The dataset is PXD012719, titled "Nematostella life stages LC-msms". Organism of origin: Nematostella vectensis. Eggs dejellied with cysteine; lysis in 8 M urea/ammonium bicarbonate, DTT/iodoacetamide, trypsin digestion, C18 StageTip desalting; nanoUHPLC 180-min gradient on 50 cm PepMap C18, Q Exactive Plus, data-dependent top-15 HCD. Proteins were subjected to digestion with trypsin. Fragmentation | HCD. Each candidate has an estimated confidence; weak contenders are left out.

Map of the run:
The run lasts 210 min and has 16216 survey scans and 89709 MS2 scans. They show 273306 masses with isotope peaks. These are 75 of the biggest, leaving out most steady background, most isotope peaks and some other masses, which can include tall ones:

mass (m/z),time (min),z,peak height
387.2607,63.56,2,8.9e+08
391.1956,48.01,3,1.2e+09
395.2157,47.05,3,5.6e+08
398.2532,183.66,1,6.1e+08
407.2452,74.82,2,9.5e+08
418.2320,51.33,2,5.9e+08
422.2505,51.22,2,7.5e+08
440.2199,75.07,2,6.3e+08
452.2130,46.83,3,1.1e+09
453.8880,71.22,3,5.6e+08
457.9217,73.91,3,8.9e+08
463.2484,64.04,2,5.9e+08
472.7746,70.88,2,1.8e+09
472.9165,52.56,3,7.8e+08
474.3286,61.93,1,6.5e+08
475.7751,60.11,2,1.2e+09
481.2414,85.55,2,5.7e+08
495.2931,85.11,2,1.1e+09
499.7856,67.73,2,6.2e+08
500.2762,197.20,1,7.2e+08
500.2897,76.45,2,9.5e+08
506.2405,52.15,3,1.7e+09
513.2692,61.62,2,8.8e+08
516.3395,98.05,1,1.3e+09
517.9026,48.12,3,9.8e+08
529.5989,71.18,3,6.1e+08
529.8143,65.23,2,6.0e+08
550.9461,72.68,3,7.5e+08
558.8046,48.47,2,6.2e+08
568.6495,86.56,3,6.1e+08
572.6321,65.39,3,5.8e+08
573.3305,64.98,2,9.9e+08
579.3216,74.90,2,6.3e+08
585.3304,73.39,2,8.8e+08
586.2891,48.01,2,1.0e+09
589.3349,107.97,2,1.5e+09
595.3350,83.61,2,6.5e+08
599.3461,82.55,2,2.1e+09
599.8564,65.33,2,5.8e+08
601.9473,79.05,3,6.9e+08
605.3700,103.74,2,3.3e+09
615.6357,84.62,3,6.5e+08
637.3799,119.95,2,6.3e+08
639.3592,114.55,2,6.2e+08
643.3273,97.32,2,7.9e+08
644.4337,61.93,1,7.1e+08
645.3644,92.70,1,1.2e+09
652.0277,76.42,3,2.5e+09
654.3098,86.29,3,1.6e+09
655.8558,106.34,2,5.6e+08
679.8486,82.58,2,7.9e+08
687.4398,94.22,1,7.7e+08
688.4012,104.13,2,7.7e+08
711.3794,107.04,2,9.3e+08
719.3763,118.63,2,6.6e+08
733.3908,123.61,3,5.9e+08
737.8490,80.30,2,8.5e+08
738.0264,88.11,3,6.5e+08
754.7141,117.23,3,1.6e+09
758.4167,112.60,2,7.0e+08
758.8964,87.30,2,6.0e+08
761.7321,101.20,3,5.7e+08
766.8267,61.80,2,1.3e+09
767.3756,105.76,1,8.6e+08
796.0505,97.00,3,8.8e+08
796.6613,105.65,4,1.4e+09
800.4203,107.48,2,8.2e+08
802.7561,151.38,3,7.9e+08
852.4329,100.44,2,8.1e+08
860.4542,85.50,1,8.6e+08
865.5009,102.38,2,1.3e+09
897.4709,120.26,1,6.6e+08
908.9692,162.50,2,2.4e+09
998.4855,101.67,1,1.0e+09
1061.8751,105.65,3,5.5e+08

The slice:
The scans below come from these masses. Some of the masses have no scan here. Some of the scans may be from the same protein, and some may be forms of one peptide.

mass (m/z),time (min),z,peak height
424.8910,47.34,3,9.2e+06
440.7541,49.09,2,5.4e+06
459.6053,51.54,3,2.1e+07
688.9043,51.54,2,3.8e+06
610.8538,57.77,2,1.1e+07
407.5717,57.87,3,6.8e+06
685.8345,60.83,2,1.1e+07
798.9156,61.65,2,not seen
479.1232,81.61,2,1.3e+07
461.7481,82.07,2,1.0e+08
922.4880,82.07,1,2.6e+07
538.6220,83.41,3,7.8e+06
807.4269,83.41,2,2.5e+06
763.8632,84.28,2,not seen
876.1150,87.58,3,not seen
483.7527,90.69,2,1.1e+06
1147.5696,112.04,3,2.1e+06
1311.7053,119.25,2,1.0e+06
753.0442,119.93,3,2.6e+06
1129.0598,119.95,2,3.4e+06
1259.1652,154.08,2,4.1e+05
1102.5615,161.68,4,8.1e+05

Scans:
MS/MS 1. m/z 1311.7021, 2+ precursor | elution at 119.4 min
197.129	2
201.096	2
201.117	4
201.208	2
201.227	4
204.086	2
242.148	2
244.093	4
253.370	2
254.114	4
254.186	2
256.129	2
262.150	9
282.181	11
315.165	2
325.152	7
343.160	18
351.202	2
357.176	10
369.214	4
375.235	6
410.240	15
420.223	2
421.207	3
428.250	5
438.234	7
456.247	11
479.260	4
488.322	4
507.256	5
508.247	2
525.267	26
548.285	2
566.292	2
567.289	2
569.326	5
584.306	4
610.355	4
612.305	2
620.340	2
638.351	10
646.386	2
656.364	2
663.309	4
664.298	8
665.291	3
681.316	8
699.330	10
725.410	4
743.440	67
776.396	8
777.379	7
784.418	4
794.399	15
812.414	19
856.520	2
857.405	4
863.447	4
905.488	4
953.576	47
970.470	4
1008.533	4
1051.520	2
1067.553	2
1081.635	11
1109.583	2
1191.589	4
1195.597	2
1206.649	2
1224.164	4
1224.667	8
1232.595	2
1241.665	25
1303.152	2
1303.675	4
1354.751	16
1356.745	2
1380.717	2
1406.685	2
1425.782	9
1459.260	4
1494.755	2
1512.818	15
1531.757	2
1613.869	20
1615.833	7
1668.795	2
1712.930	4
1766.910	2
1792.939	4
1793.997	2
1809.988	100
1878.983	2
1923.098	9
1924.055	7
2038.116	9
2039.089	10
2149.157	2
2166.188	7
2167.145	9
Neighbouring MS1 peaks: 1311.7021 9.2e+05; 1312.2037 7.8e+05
Labelled peaks:
197.129  int PV
242.148  int IQ
244.093  int QD
254.114  b3-H2O+
256.129  int SPA
262.150  y2+
282.181  int PAI
315.165  a4+
325.152  b4-H2O+
343.160  b4+
357.176  int IQD
369.214  int SPAI
375.235  y3+
410.240  int PAIQ
428.250  a5+
438.234  b5-H2O+
456.247  b5+
488.322  y4+
525.267  int PAIQD
566.292  b6-H2O+
569.326  int PVTSAI
584.306  b6+
638.351  int PAIQDL
646.386  y6+
681.316  b7-H2O+
699.330  b7+
743.440  y7+
784.418  a8+
794.399  b8-H2O+
812.414  b8+
856.520  y8+
905.488  y17++
953.576  y9+
1008.533  b10+
1081.635  y10+
1109.583  b11+
1224.164  y23++
1224.667  y23++ 13C
1241.665  y11+
1354.751  y12+
1380.717  b14+
1425.782  y13+
1512.818  y14+
1613.869  y15+
1712.930  y16+
1792.939  y17-NH3+
1809.988  y17+
1878.983  b18+
2038.116  y19+
2149.157  y20-NH3+
Peptide call: SSPAIQDLPVTSAIC[Carbamidomethyl]QPLPGTLISR via the M+1 peak (confidence 0.99)
Protein: sulfite oxidase (NEMVEDRAFT_v1g228729, A7RTU7)

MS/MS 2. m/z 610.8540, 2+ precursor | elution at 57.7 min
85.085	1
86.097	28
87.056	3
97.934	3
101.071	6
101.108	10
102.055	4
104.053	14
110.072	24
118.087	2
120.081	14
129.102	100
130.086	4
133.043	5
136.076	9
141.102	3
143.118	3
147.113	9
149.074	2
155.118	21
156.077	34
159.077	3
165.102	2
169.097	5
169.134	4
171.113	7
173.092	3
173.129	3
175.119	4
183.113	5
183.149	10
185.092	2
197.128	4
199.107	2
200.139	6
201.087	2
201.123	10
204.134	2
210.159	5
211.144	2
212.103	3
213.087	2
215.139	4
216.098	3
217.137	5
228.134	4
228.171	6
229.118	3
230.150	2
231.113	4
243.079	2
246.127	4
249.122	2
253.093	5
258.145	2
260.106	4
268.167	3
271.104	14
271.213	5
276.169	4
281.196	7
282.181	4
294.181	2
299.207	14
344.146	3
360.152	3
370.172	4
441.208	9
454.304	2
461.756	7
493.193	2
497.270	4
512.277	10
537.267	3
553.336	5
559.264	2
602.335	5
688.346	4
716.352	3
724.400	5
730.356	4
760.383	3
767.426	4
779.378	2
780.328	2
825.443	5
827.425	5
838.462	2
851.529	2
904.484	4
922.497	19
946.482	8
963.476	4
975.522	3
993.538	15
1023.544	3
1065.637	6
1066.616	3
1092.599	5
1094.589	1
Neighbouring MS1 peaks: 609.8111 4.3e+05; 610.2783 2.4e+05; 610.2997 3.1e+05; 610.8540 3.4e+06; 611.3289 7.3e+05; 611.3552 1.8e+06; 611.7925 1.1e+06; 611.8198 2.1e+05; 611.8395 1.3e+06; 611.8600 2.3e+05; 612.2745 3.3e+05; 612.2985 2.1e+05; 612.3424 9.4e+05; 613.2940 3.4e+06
Labelled peaks:
86.097  imm(L/I)
101.108  a1+
110.072  imm(H)
156.077  y1+
210.159  b2-H2O+
211.144  b2-NH3+
228.171  b2+
253.093  y2-H2O+
268.167  int VAP
271.104  y2+
271.213  a3+
281.196  b3-H2O+
282.181  b3-NH3+
299.207  b3+
370.172  y3+
441.208  y4+
461.756  y9++
497.270  y10++
553.336  int PTIGIA
602.335  precursor-NH3++
724.400  y7+
825.443  y8+
851.529  b9+
904.484  y9-H2O+
922.497  y9+
975.522  y10-H2O+
993.538  y10+
1065.637  b11+
1092.599  y11+
Peptide call: KVAPTIGIAVDH (confidence 0.99)
Protein: 60S ribosomal protein L13 (NEMVEDRAFT_v1g242697, A7S405)

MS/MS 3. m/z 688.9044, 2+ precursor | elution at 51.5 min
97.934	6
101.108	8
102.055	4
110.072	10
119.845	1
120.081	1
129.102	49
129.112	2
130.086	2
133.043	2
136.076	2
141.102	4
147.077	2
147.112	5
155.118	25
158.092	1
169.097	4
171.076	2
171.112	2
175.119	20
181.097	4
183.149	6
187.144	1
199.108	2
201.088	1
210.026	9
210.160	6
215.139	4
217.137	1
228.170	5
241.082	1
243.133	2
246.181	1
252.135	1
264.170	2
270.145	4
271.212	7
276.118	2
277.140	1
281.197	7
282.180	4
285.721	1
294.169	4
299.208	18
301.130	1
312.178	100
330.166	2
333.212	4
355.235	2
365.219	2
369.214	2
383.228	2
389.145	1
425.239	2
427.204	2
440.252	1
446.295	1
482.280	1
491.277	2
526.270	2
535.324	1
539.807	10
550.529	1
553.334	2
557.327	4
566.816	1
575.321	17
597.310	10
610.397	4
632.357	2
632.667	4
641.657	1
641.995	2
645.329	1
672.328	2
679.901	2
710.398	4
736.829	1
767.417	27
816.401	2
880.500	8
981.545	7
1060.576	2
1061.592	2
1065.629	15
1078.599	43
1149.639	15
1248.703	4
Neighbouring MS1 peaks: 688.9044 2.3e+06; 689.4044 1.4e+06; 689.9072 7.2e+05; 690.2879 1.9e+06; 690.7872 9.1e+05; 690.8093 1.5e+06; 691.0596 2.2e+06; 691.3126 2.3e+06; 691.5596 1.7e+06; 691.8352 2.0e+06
Relative to scan 2, this peptide measures about 156.10 Da heavier. The peaks in common include that scan's b2+, b3+ and b11+. Shifted by that mass: scan 2's y1+ to 312.178 (y2+ here), y2+ to 427.204 (y3+ here), y3+ to 526.270 (y4+ here), y4+ to 597.310 (y5+ here), y7+ to 880.500 (y8+ here).
Labelled peaks:
101.108  a1+
110.072  imm(H)
129.112  imm(R)
141.102  int AP-CO
158.092  y1-NH3+
169.097  int AP
171.112  int VA
175.119  y1+
181.097  int PT-H2O
187.144  int TI-CO
199.108  int PT
210.160  b2-H2O+
215.139  int TI
228.170  b2+
252.135  int APT-H2O
270.145  int APT
271.212  a3+
281.197  b3-H2O+
282.180  b3-NH3+
294.169  y2-H2O+
299.208  b3+
312.178  y2+
355.235  int IGIA
369.214  int VAPT
383.228  int APTI
427.204  y3+
491.277  y9++
526.270  y4+
539.807  y10++
553.334  int PTIGIA
575.321  y11++
597.310  y5+
610.397  b6+
679.901  precursor-H2O++
710.398  y6+
767.417  y7+
880.500  y8+
981.545  y9+
1065.629  b11+
1078.599  y10+
1149.639  y11+
1248.703  y12+
Peptide call: KVAPTIGIAVDHR (confidence 0.99)
Protein: 60S ribosomal protein L13 (NEMVEDRAFT_v1g242697, A7S405)

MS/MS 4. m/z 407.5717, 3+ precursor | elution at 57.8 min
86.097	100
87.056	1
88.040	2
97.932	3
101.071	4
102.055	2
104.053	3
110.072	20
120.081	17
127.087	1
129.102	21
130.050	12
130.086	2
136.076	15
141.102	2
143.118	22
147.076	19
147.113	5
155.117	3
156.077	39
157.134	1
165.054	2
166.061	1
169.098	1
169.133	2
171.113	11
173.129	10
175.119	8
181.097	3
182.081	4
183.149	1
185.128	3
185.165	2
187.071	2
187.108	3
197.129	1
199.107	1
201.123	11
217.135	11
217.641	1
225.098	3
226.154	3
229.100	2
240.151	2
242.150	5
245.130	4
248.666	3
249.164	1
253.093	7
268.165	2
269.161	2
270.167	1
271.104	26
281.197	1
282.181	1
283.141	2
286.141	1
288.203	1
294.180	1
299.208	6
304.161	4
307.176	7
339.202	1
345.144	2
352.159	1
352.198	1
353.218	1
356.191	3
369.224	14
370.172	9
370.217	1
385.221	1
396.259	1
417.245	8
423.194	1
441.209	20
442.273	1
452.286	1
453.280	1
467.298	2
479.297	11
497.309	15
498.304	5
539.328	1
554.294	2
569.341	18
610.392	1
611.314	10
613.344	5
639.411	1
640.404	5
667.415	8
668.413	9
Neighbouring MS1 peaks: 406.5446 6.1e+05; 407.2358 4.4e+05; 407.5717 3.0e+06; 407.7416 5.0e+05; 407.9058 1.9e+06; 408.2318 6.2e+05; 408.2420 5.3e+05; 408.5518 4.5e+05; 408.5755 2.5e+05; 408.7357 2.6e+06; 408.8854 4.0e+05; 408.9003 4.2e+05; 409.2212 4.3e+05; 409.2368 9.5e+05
The same neutral mass as scan 2, at another charge and at about the same time. The peaks in common include that scan's b3+, y1+, y2+, y3+ and y4+.
Labelled peaks:
86.097  imm(L/I)
88.040  imm(D)
110.072  imm(H)
141.102  b3-H2O++
143.118  int VA-CO
156.077  y1+
157.134  int IA-CO
169.098  int AP
171.113  int VA
181.097  int PT-H2O
185.128  int IA
199.107  int PT
240.151  b5-H2O++
242.150  int GIA
253.093  y2-H2O+
268.165  int VAP
271.104  y2+
281.197  b3-H2O+
282.181  b3-NH3+
286.141  int AVD
299.208  b3+
352.159  y3-H2O+
370.172  y3+
396.259  b4+
423.194  y4-H2O+
441.209  y4+
479.297  b5-H2O+
497.309  b5+
554.294  y5+
610.392  b6+
611.314  y6+
667.415  b7+
Peptide call: KVAPTIGIAVDH (confidence 0.99)
Protein: 60S ribosomal protein L13 (NEMVEDRAFT_v1g242697, A7S405)

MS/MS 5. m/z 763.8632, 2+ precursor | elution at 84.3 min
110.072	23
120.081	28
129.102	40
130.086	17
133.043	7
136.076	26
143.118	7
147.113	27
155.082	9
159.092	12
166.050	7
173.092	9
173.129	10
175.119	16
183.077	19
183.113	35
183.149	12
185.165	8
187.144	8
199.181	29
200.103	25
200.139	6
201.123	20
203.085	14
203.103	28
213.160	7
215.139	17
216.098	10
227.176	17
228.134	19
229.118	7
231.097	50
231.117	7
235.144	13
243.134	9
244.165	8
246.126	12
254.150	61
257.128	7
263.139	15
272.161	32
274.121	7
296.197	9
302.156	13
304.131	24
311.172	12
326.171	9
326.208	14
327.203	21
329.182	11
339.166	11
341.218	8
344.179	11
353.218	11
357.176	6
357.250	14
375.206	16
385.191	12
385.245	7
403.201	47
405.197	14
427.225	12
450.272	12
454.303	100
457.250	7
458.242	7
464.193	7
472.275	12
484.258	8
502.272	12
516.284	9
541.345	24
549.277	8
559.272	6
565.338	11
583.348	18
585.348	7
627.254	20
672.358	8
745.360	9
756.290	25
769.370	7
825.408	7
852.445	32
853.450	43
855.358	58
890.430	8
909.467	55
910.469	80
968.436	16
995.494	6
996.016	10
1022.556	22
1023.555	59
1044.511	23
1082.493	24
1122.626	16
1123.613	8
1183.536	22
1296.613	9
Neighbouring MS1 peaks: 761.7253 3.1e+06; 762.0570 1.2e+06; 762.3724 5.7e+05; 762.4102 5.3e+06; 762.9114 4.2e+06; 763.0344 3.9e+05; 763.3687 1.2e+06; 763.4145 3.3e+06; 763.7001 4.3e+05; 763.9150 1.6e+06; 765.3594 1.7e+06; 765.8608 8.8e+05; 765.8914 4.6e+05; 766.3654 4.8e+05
Labelled peaks:
133.043  imm(C(cam))
136.076  imm(Y)
175.119  y1+
203.103  a2+
231.097  b2+
326.171  b3-H2O+
344.179  b3+
427.225  b4-H2O+
464.193  y3+
559.272  b5+
627.254  y4+
672.358  b6+
756.290  y5+
855.358  y6+
968.436  y7+
1082.493  y8+
1183.536  y9+
1296.613  y10+
Peptide call: TELTNIVEYC[Carbamidomethyl]ER (confidence 0.99)
Protein: Failed axon connections homolog (NEMVEDRAFT_v1g100014, A7S0L9)
Further peaks fit a co-eluting peptide: VTAMVLGPGDEPPIK [z=2] - y1+ 147.113, b2+ 201.123, b3+ 272.161, y3+ 357.250, b4+ 403.201, y4+ 454.303, b5+ 502.272, y5+ 583.348, y8+ 852.445, y9+ 909.467, y10+ 1022.556

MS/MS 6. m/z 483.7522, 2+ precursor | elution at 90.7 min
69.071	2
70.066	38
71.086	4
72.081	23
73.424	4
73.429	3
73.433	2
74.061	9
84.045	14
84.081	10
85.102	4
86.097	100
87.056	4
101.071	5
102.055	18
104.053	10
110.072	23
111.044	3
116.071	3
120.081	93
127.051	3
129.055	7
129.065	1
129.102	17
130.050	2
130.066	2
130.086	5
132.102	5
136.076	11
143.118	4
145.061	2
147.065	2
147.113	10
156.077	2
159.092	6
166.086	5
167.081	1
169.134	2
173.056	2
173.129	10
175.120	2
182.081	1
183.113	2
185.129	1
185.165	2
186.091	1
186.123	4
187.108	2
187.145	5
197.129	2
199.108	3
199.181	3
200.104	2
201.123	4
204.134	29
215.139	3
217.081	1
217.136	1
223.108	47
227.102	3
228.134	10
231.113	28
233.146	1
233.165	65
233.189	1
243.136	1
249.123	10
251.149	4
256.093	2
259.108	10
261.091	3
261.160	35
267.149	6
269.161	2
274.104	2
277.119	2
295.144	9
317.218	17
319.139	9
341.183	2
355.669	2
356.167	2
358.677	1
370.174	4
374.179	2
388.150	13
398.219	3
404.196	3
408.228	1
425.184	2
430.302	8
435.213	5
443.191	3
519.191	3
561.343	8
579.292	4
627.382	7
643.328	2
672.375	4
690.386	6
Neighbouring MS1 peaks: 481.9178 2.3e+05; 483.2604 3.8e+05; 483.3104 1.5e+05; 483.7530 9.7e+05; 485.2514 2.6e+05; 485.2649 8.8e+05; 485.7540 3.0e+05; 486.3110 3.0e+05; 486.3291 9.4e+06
Labelled peaks:
84.045  imm(E-H2O)
84.081  imm(K-NH3)
86.097  imm(L/I)
102.055  a1+
104.053  imm(M)
120.081  imm(F)
129.102  y1-H2O+
130.086  y1-NH3+
147.113  y1+
186.123  y2-H2O+
187.108  y2-NH3+
204.134  y2+
249.123  a2+
259.108  b2-H2O+
277.119  b2+
317.218  y3+
388.150  b3-H2O+
430.302  y4+
519.191  b4-H2O+
561.343  y5+
672.375  y6-H2O+
690.386  y6+
Peptide call: EFEMLLGK (confidence 0.50); or EFEMILGK (confidence 0.50)
Protein: Nuclear pore protein (NEMVEDRAFT_v1g242660, A7S3U8)

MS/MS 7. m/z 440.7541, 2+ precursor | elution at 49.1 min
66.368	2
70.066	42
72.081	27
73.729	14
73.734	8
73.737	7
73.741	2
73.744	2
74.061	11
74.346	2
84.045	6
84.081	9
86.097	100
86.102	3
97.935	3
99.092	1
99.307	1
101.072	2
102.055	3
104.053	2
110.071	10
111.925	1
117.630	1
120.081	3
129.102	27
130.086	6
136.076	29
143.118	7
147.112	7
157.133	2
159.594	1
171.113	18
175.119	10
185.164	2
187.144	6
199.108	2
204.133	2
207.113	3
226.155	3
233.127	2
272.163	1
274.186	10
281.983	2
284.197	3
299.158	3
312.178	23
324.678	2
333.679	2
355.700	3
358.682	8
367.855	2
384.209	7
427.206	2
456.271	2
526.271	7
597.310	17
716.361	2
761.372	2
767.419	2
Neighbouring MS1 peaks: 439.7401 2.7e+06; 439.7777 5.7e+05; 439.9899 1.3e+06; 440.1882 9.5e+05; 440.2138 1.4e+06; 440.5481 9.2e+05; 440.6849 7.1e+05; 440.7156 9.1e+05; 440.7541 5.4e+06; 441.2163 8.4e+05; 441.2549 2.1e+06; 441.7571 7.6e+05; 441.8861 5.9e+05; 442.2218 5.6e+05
Compared with scan 3, this peptide measures about 496.30 Da lighter. Shared peaks include scan 3's y1+, y2+, y3+, y4+, y5+ and y7+.
Labelled peaks:
72.081  imm(V)
86.097  imm(L/I)
110.071  imm(H)
143.118  a2+
171.113  b2+
175.119  y1+
284.197  b3+
299.158  y5++
312.178  y2+
355.700  y6++
384.209  y7++
427.206  y3+
526.271  y4+
597.310  y5+
767.419  y7+
Peptide call: IGIAVDHR (confidence 0.99)
Protein: 60S ribosomal protein L13 (NEMVEDRAFT_v1g242697, A7S405)

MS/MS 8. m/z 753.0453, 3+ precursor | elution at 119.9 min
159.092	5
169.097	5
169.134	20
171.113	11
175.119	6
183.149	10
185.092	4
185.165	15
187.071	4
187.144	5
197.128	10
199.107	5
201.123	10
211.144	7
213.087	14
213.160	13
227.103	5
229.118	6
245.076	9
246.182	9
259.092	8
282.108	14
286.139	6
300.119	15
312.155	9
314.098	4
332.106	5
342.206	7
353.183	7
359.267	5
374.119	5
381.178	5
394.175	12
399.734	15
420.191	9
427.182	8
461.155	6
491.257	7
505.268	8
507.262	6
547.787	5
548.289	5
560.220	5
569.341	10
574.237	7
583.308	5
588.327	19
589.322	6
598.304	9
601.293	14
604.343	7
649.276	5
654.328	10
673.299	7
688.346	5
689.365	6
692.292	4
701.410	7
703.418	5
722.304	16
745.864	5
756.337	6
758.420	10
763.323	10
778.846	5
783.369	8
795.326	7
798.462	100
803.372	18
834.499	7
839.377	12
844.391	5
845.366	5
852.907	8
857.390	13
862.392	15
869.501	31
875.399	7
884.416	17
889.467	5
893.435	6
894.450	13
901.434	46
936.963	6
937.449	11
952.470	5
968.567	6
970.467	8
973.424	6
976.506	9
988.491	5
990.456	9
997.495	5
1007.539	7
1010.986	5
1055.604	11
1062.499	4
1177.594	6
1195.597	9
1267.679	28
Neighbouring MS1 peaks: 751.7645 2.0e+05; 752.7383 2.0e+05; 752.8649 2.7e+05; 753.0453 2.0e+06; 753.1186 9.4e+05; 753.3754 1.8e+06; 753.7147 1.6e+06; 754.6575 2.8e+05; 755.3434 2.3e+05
Labelled peaks:
159.092  imm(W)
171.113  b2+
175.119  y1+
282.108  int PDS-H2O
286.139  b3+
300.119  int PDS
314.098  int DES-H2O
332.106  int DES
399.734  y6++
588.327  y4+
649.276  b6+
689.365  y12-H2O++
701.410  y5+
763.323  b7+
798.462  y6+
844.391  b8-H2O+
845.366  b8-NH3+
862.392  b8+
869.501  y7+
968.567  y8+
973.424  b9-NH3+
990.456  b9+
1055.604  y9+
1267.679  y11+
Peptide call: AVDESFNVQPDSVAPIWNLR (confidence 0.99)
Protein: sulfite oxidase (NEMVEDRAFT_v1g228729, A7RTU7)

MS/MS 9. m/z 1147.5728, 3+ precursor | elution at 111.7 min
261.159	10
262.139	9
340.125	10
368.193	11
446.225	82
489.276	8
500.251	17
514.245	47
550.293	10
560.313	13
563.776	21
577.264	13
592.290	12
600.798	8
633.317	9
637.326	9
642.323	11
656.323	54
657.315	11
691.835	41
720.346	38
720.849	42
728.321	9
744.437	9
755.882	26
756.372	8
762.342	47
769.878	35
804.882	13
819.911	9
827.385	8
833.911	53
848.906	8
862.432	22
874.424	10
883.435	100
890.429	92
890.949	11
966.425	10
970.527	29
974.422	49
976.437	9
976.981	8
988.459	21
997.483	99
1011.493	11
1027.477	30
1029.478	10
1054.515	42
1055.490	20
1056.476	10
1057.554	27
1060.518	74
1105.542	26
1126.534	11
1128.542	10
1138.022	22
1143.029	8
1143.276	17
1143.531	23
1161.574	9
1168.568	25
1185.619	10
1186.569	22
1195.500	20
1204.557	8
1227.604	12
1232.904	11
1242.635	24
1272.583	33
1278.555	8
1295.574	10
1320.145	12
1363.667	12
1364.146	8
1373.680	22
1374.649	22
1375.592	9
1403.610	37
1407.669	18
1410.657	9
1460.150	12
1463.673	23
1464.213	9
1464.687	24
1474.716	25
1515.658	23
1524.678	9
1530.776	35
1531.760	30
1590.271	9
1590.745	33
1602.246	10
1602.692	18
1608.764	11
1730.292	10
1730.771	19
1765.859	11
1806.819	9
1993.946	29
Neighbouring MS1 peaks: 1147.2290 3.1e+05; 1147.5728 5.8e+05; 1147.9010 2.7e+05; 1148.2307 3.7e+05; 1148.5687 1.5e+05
Labelled peaks: none
Peptide call: not identified

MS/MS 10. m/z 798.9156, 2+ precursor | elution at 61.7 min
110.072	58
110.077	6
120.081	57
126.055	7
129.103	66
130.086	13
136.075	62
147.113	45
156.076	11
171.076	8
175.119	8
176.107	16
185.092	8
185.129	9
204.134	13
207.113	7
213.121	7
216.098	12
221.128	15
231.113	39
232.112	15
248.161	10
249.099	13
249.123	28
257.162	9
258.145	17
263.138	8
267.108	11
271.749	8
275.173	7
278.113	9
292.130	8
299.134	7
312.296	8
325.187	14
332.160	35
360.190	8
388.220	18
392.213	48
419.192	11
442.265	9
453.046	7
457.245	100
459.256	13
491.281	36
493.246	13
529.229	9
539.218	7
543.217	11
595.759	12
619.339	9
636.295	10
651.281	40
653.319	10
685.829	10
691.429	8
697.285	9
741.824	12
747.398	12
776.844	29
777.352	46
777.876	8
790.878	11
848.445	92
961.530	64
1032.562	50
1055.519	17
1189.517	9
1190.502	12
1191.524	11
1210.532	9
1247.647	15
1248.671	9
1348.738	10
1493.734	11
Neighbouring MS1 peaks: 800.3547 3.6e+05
Labelled peaks:
120.081  imm(F)
129.103  y1-H2O+
130.086  y1-NH3+
147.113  y1+
221.128  a2+
231.113  b2-H2O+
248.161  y2+
249.123  b2+
332.160  b3-H2O+
392.213  y4+
419.192  b4-H2O+
491.281  y5+
619.339  y6+
636.295  b6+
747.398  y7+
848.445  y8+
961.530  y9+
1032.562  y10+
1247.647  y12+
Peptide call: FTTSQAITQQVGSTK (confidence 0.99)
Protein: Protein CDV3 homolog (NEMVEDRAFT_v1g244991, A7SFV4)

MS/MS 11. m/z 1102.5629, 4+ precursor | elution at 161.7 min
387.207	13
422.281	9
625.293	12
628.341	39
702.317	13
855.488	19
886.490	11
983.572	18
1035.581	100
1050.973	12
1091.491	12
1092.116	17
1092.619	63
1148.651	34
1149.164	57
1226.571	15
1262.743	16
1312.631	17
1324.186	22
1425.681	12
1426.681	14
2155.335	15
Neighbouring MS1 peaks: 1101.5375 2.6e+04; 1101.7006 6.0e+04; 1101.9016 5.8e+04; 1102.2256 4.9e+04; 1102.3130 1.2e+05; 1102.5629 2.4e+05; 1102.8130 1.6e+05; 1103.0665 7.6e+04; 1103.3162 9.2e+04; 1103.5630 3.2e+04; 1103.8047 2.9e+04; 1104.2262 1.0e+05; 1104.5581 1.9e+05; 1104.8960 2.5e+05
Labelled peaks:
387.207  b3+
702.317  b6+
855.488  y7+
886.490  y16++
983.572  y8+
1035.581  y19++
1092.116  y20++
1092.619  y20++ 13C
1148.651  y21++
Peptide call: ILC[Carbamidomethyl]GEEPYQENDFADTNIILGQIVDYAAAVVKPHSLFVR via the M+2 peak (confidence 0.55)
Protein: GMP synthase (glutamine-hydrolyzing) (NEMVEDRAFT_v1g191624, A7SNA7), if the peptide is right

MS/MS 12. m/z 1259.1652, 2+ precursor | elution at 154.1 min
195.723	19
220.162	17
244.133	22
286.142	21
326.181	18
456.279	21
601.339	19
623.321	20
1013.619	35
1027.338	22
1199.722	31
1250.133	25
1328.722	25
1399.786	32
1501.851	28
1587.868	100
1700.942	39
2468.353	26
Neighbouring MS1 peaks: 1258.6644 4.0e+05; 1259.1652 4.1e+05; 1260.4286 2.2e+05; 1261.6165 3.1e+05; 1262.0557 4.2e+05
Labelled peaks:
286.142  b3+
456.279  y4-H2O+
1013.619  y10+
1199.722  y11+
1250.133  precursor-NH3++
1399.786  y13+
1587.868  y15+
1700.942  y16+
Peptide call: GLDWSEGAISTAEWGGALLKDVLK via the M+1 peak (confidence 0.90)
Protein: sulfite oxidase (NEMVEDRAFT_v1g228729, A7RTU7)

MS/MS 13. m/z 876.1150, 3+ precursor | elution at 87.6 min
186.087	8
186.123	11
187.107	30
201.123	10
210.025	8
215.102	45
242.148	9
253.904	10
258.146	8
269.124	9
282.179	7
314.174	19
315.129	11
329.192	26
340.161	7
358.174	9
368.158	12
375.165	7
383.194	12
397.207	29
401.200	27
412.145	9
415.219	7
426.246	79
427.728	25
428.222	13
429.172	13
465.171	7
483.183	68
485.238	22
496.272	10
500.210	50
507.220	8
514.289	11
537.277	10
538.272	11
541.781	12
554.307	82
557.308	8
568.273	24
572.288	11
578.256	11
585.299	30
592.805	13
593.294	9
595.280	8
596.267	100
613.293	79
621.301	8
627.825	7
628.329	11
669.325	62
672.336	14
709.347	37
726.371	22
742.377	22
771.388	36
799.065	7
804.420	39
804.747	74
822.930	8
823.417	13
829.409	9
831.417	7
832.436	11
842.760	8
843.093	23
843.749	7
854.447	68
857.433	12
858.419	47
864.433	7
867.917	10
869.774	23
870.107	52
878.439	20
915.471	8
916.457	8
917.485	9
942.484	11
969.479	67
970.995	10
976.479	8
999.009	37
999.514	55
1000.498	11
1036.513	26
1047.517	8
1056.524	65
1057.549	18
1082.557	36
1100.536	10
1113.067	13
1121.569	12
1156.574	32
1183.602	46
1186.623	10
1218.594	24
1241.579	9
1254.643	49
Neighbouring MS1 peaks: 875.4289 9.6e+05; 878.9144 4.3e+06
Labelled peaks:
186.123  int GK
187.107  a2+
201.123  int SL
215.102  b2+
314.174  b3+
329.192  y3+
358.174  int DGGK
383.194  b4-H2O+
401.200  b4+
415.219  int DVSL
426.246  y4+
427.728  y8++
485.238  y9++
496.272  b5-H2O+
514.289  b5+
537.277  y5-NH3+
541.781  y10++
554.307  y5+
621.301  b12-NH3++
627.825  y12++
628.329  y12++ 13C
669.325  y6+
771.388  y22+++
804.420  y23+++
804.747  y23+++ 13C
842.760  y24+++
843.093  y24+++ 13C
854.447  y8+
869.774  precursor-H2O+++
870.107  precursor-NH3+++
969.479  y9+
999.009  y19++
999.514  y19++ 13C
1036.513  b20++
1047.517  y20-H2O++
1056.524  y20++
1082.557  y10+
1100.536  b21++
1113.067  y21++
1156.574  y22++
1183.602  y11+
1241.579  b12-NH3+
1254.643  y12+
Peptide call: VDVSLDGGKNWSIATLDGKDQPPGR via the M+1 peak (confidence 0.99)
Protein: sulfite oxidase (NEMVEDRAFT_v1g228729, A7RTU7)

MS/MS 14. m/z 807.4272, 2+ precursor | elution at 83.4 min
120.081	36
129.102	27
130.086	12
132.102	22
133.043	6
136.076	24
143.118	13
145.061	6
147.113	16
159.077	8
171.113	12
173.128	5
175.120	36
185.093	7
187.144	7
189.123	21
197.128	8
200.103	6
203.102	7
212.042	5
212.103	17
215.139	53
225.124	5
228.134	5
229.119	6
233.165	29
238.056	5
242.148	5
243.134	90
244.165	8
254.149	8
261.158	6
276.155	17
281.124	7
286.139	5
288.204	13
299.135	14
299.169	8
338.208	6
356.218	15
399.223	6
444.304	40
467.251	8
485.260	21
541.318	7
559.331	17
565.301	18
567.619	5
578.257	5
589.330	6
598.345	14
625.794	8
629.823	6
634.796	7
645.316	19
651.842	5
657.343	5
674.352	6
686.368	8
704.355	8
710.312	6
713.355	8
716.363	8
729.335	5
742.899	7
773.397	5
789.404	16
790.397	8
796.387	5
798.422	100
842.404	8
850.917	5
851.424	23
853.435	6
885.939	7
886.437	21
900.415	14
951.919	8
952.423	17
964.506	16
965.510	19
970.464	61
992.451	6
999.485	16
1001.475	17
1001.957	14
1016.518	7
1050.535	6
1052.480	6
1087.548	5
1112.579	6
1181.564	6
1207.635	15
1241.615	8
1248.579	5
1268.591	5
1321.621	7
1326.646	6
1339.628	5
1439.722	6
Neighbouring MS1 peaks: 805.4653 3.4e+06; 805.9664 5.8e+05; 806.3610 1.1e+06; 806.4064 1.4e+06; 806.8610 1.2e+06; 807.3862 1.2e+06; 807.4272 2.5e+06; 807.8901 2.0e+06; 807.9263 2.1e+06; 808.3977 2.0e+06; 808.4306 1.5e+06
Labelled peaks:
175.120  y1+
215.139  a2+
225.124  b2-H2O+
243.134  b2+
288.204  y2+
338.208  b3-H2O+
356.218  b3+
444.304  y3+
467.251  b4-H2O+
485.260  b4+
541.318  y4-H2O+
559.331  y4+
565.301  y9++
598.345  b5+
629.823  y10++
674.352  y5+
686.368  y11++
742.899  y12++
798.422  precursor-H2O++
900.415  y7-NH3+
999.485  y8-NH3+
1016.518  y8+
1112.579  y9-NH3+
1241.615  y10-NH3+
1326.646  b11+
1439.722  b12+
Peptide call: ELIELVQDDDRIR (confidence 0.99)
Protein: ENTH domain-containing protein (NEMVEDRAFT_v1g82777, A7RIC8)

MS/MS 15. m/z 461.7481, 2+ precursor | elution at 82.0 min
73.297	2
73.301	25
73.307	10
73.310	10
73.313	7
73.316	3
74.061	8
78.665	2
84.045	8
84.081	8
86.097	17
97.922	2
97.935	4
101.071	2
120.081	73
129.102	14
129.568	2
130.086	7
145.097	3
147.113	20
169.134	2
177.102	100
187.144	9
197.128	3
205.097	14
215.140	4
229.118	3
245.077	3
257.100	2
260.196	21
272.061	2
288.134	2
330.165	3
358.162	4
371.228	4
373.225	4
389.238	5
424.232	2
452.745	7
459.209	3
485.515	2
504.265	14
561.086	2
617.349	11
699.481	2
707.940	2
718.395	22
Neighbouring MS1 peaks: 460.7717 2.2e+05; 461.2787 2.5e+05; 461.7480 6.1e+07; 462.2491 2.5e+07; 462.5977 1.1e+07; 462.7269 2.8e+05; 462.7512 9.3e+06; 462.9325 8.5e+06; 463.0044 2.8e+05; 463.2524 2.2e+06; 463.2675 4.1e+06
Labelled peaks:
74.061  imm(T)
84.045  imm(E-H2O)
84.081  imm(K-NH3)
86.097  imm(L/I)
120.081  imm(F)
129.102  y1-H2O+
130.086  y1-NH3+
147.113  y1+
177.102  a2+
187.144  int TL-CO
197.128  int TL-H2O
205.097  b2+
215.140  int TL
229.118  int LD
245.077  int DE
260.196  y2+
288.134  b3-H2O+
330.165  int TLD
358.162  int LDE
371.228  y3-H2O+
389.238  y3+
424.232  y7-H2O++
452.745  precursor-H2O++
459.209  int TLDE
504.265  y4+
617.349  y5+
718.395  y6+
Peptide call: GFTLDELK (confidence 0.99)
Protein: 60S ribosomal protein L13 (NEMVEDRAFT_v1g242697, A7S405)

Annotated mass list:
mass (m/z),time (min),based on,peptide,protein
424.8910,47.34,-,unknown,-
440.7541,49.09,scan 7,IGIAVDHR,60S ribosomal protein L13 (A7S405)
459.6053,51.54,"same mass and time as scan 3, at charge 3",KVAPTIGIAVDHR,60S ribosomal protein L13 (A7S405)
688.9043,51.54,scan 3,KVAPTIGIAVDHR,60S ribosomal protein L13 (A7S405)
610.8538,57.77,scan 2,KVAPTIGIAVDH,60S ribosomal protein L13 (A7S405)
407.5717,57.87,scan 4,KVAPTIGIAVDH,60S ribosomal protein L13 (A7S405)
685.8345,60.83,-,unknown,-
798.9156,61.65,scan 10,FTTSQAITQQVGSTK,Protein CDV3 homolog (A7SFV4)
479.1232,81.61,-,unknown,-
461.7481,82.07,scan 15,GFTLDELK,60S ribosomal protein L13 (A7S405)
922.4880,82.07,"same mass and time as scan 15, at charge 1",GFTLDELK,60S ribosomal protein L13 (A7S405)
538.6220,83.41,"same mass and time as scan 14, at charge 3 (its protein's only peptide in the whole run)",ELIELVQDDDRIR,ENTH domain-containing protein (A7RIC8) (rests on one peptide)
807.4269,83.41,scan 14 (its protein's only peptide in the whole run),ELIELVQDDDRIR,ENTH domain-containing protein (A7RIC8) (rests on one peptide)
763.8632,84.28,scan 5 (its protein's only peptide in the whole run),TELTNIVEYC[Carbamidomethyl]ER,Failed axon connections homolog (A7S0L9) (rests on one peptide)
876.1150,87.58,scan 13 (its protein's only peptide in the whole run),VDVSLDGGKNWSIATLDGKDQPPGR via the M+1 peak,sulfite oxidase (A7RTU7) (rests on one peptide)
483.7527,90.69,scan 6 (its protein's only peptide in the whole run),EFEMLLGK (I or L uncertain),Nuclear pore protein (A7S3U8) (rests on one peptide)
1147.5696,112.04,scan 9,unknown,-
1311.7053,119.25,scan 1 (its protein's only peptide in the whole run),SSPAIQDLPVTSAIC[Carbamidomethyl]QPLPGTLISR via the M+1 peak,sulfite oxidase (A7RTU7) (rests on one peptide)
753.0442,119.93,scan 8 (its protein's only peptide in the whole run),AVDESFNVQPDSVAPIWNLR,sulfite oxidase (A7RTU7) (rests on one peptide)
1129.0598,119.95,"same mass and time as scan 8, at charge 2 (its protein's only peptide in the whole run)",AVDESFNVQPDSVAPIWNLR,sulfite oxidase (A7RTU7) (rests on one peptide)
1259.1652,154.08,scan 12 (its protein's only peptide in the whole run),GLDWSEGAISTAEWGGALLKDVLK via the M+1 peak,sulfite oxidase (A7RTU7) (rests on one peptide)
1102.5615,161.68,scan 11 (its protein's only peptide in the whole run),ILC[Carbamidomethyl]GEEPYQENDFADTNIILGQIVDYAAAVVKPHSLFVR via the M+2 peak (uncertain),"GMP synthase (glutamine-hydrolyzing) (A7SNA7), if the peptide is right (rests on one peptide)"

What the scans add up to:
- Scans 1, 8, 12 and 13: 4 peptides of sulfite oxidase (NEMVEDRAFT_v1g228729, A7RTU7). These scans cover residues 198-221, 338-362, 384-408 and 434-453 of its 472 residues.
- Scans 2, 3, 4, 7 and 15: 4 peptides of 60S ribosomal protein L13 (NEMVEDRAFT_v1g242697, A7S405). These scans cover residues 75-82 and 89-101 of its 211 residues.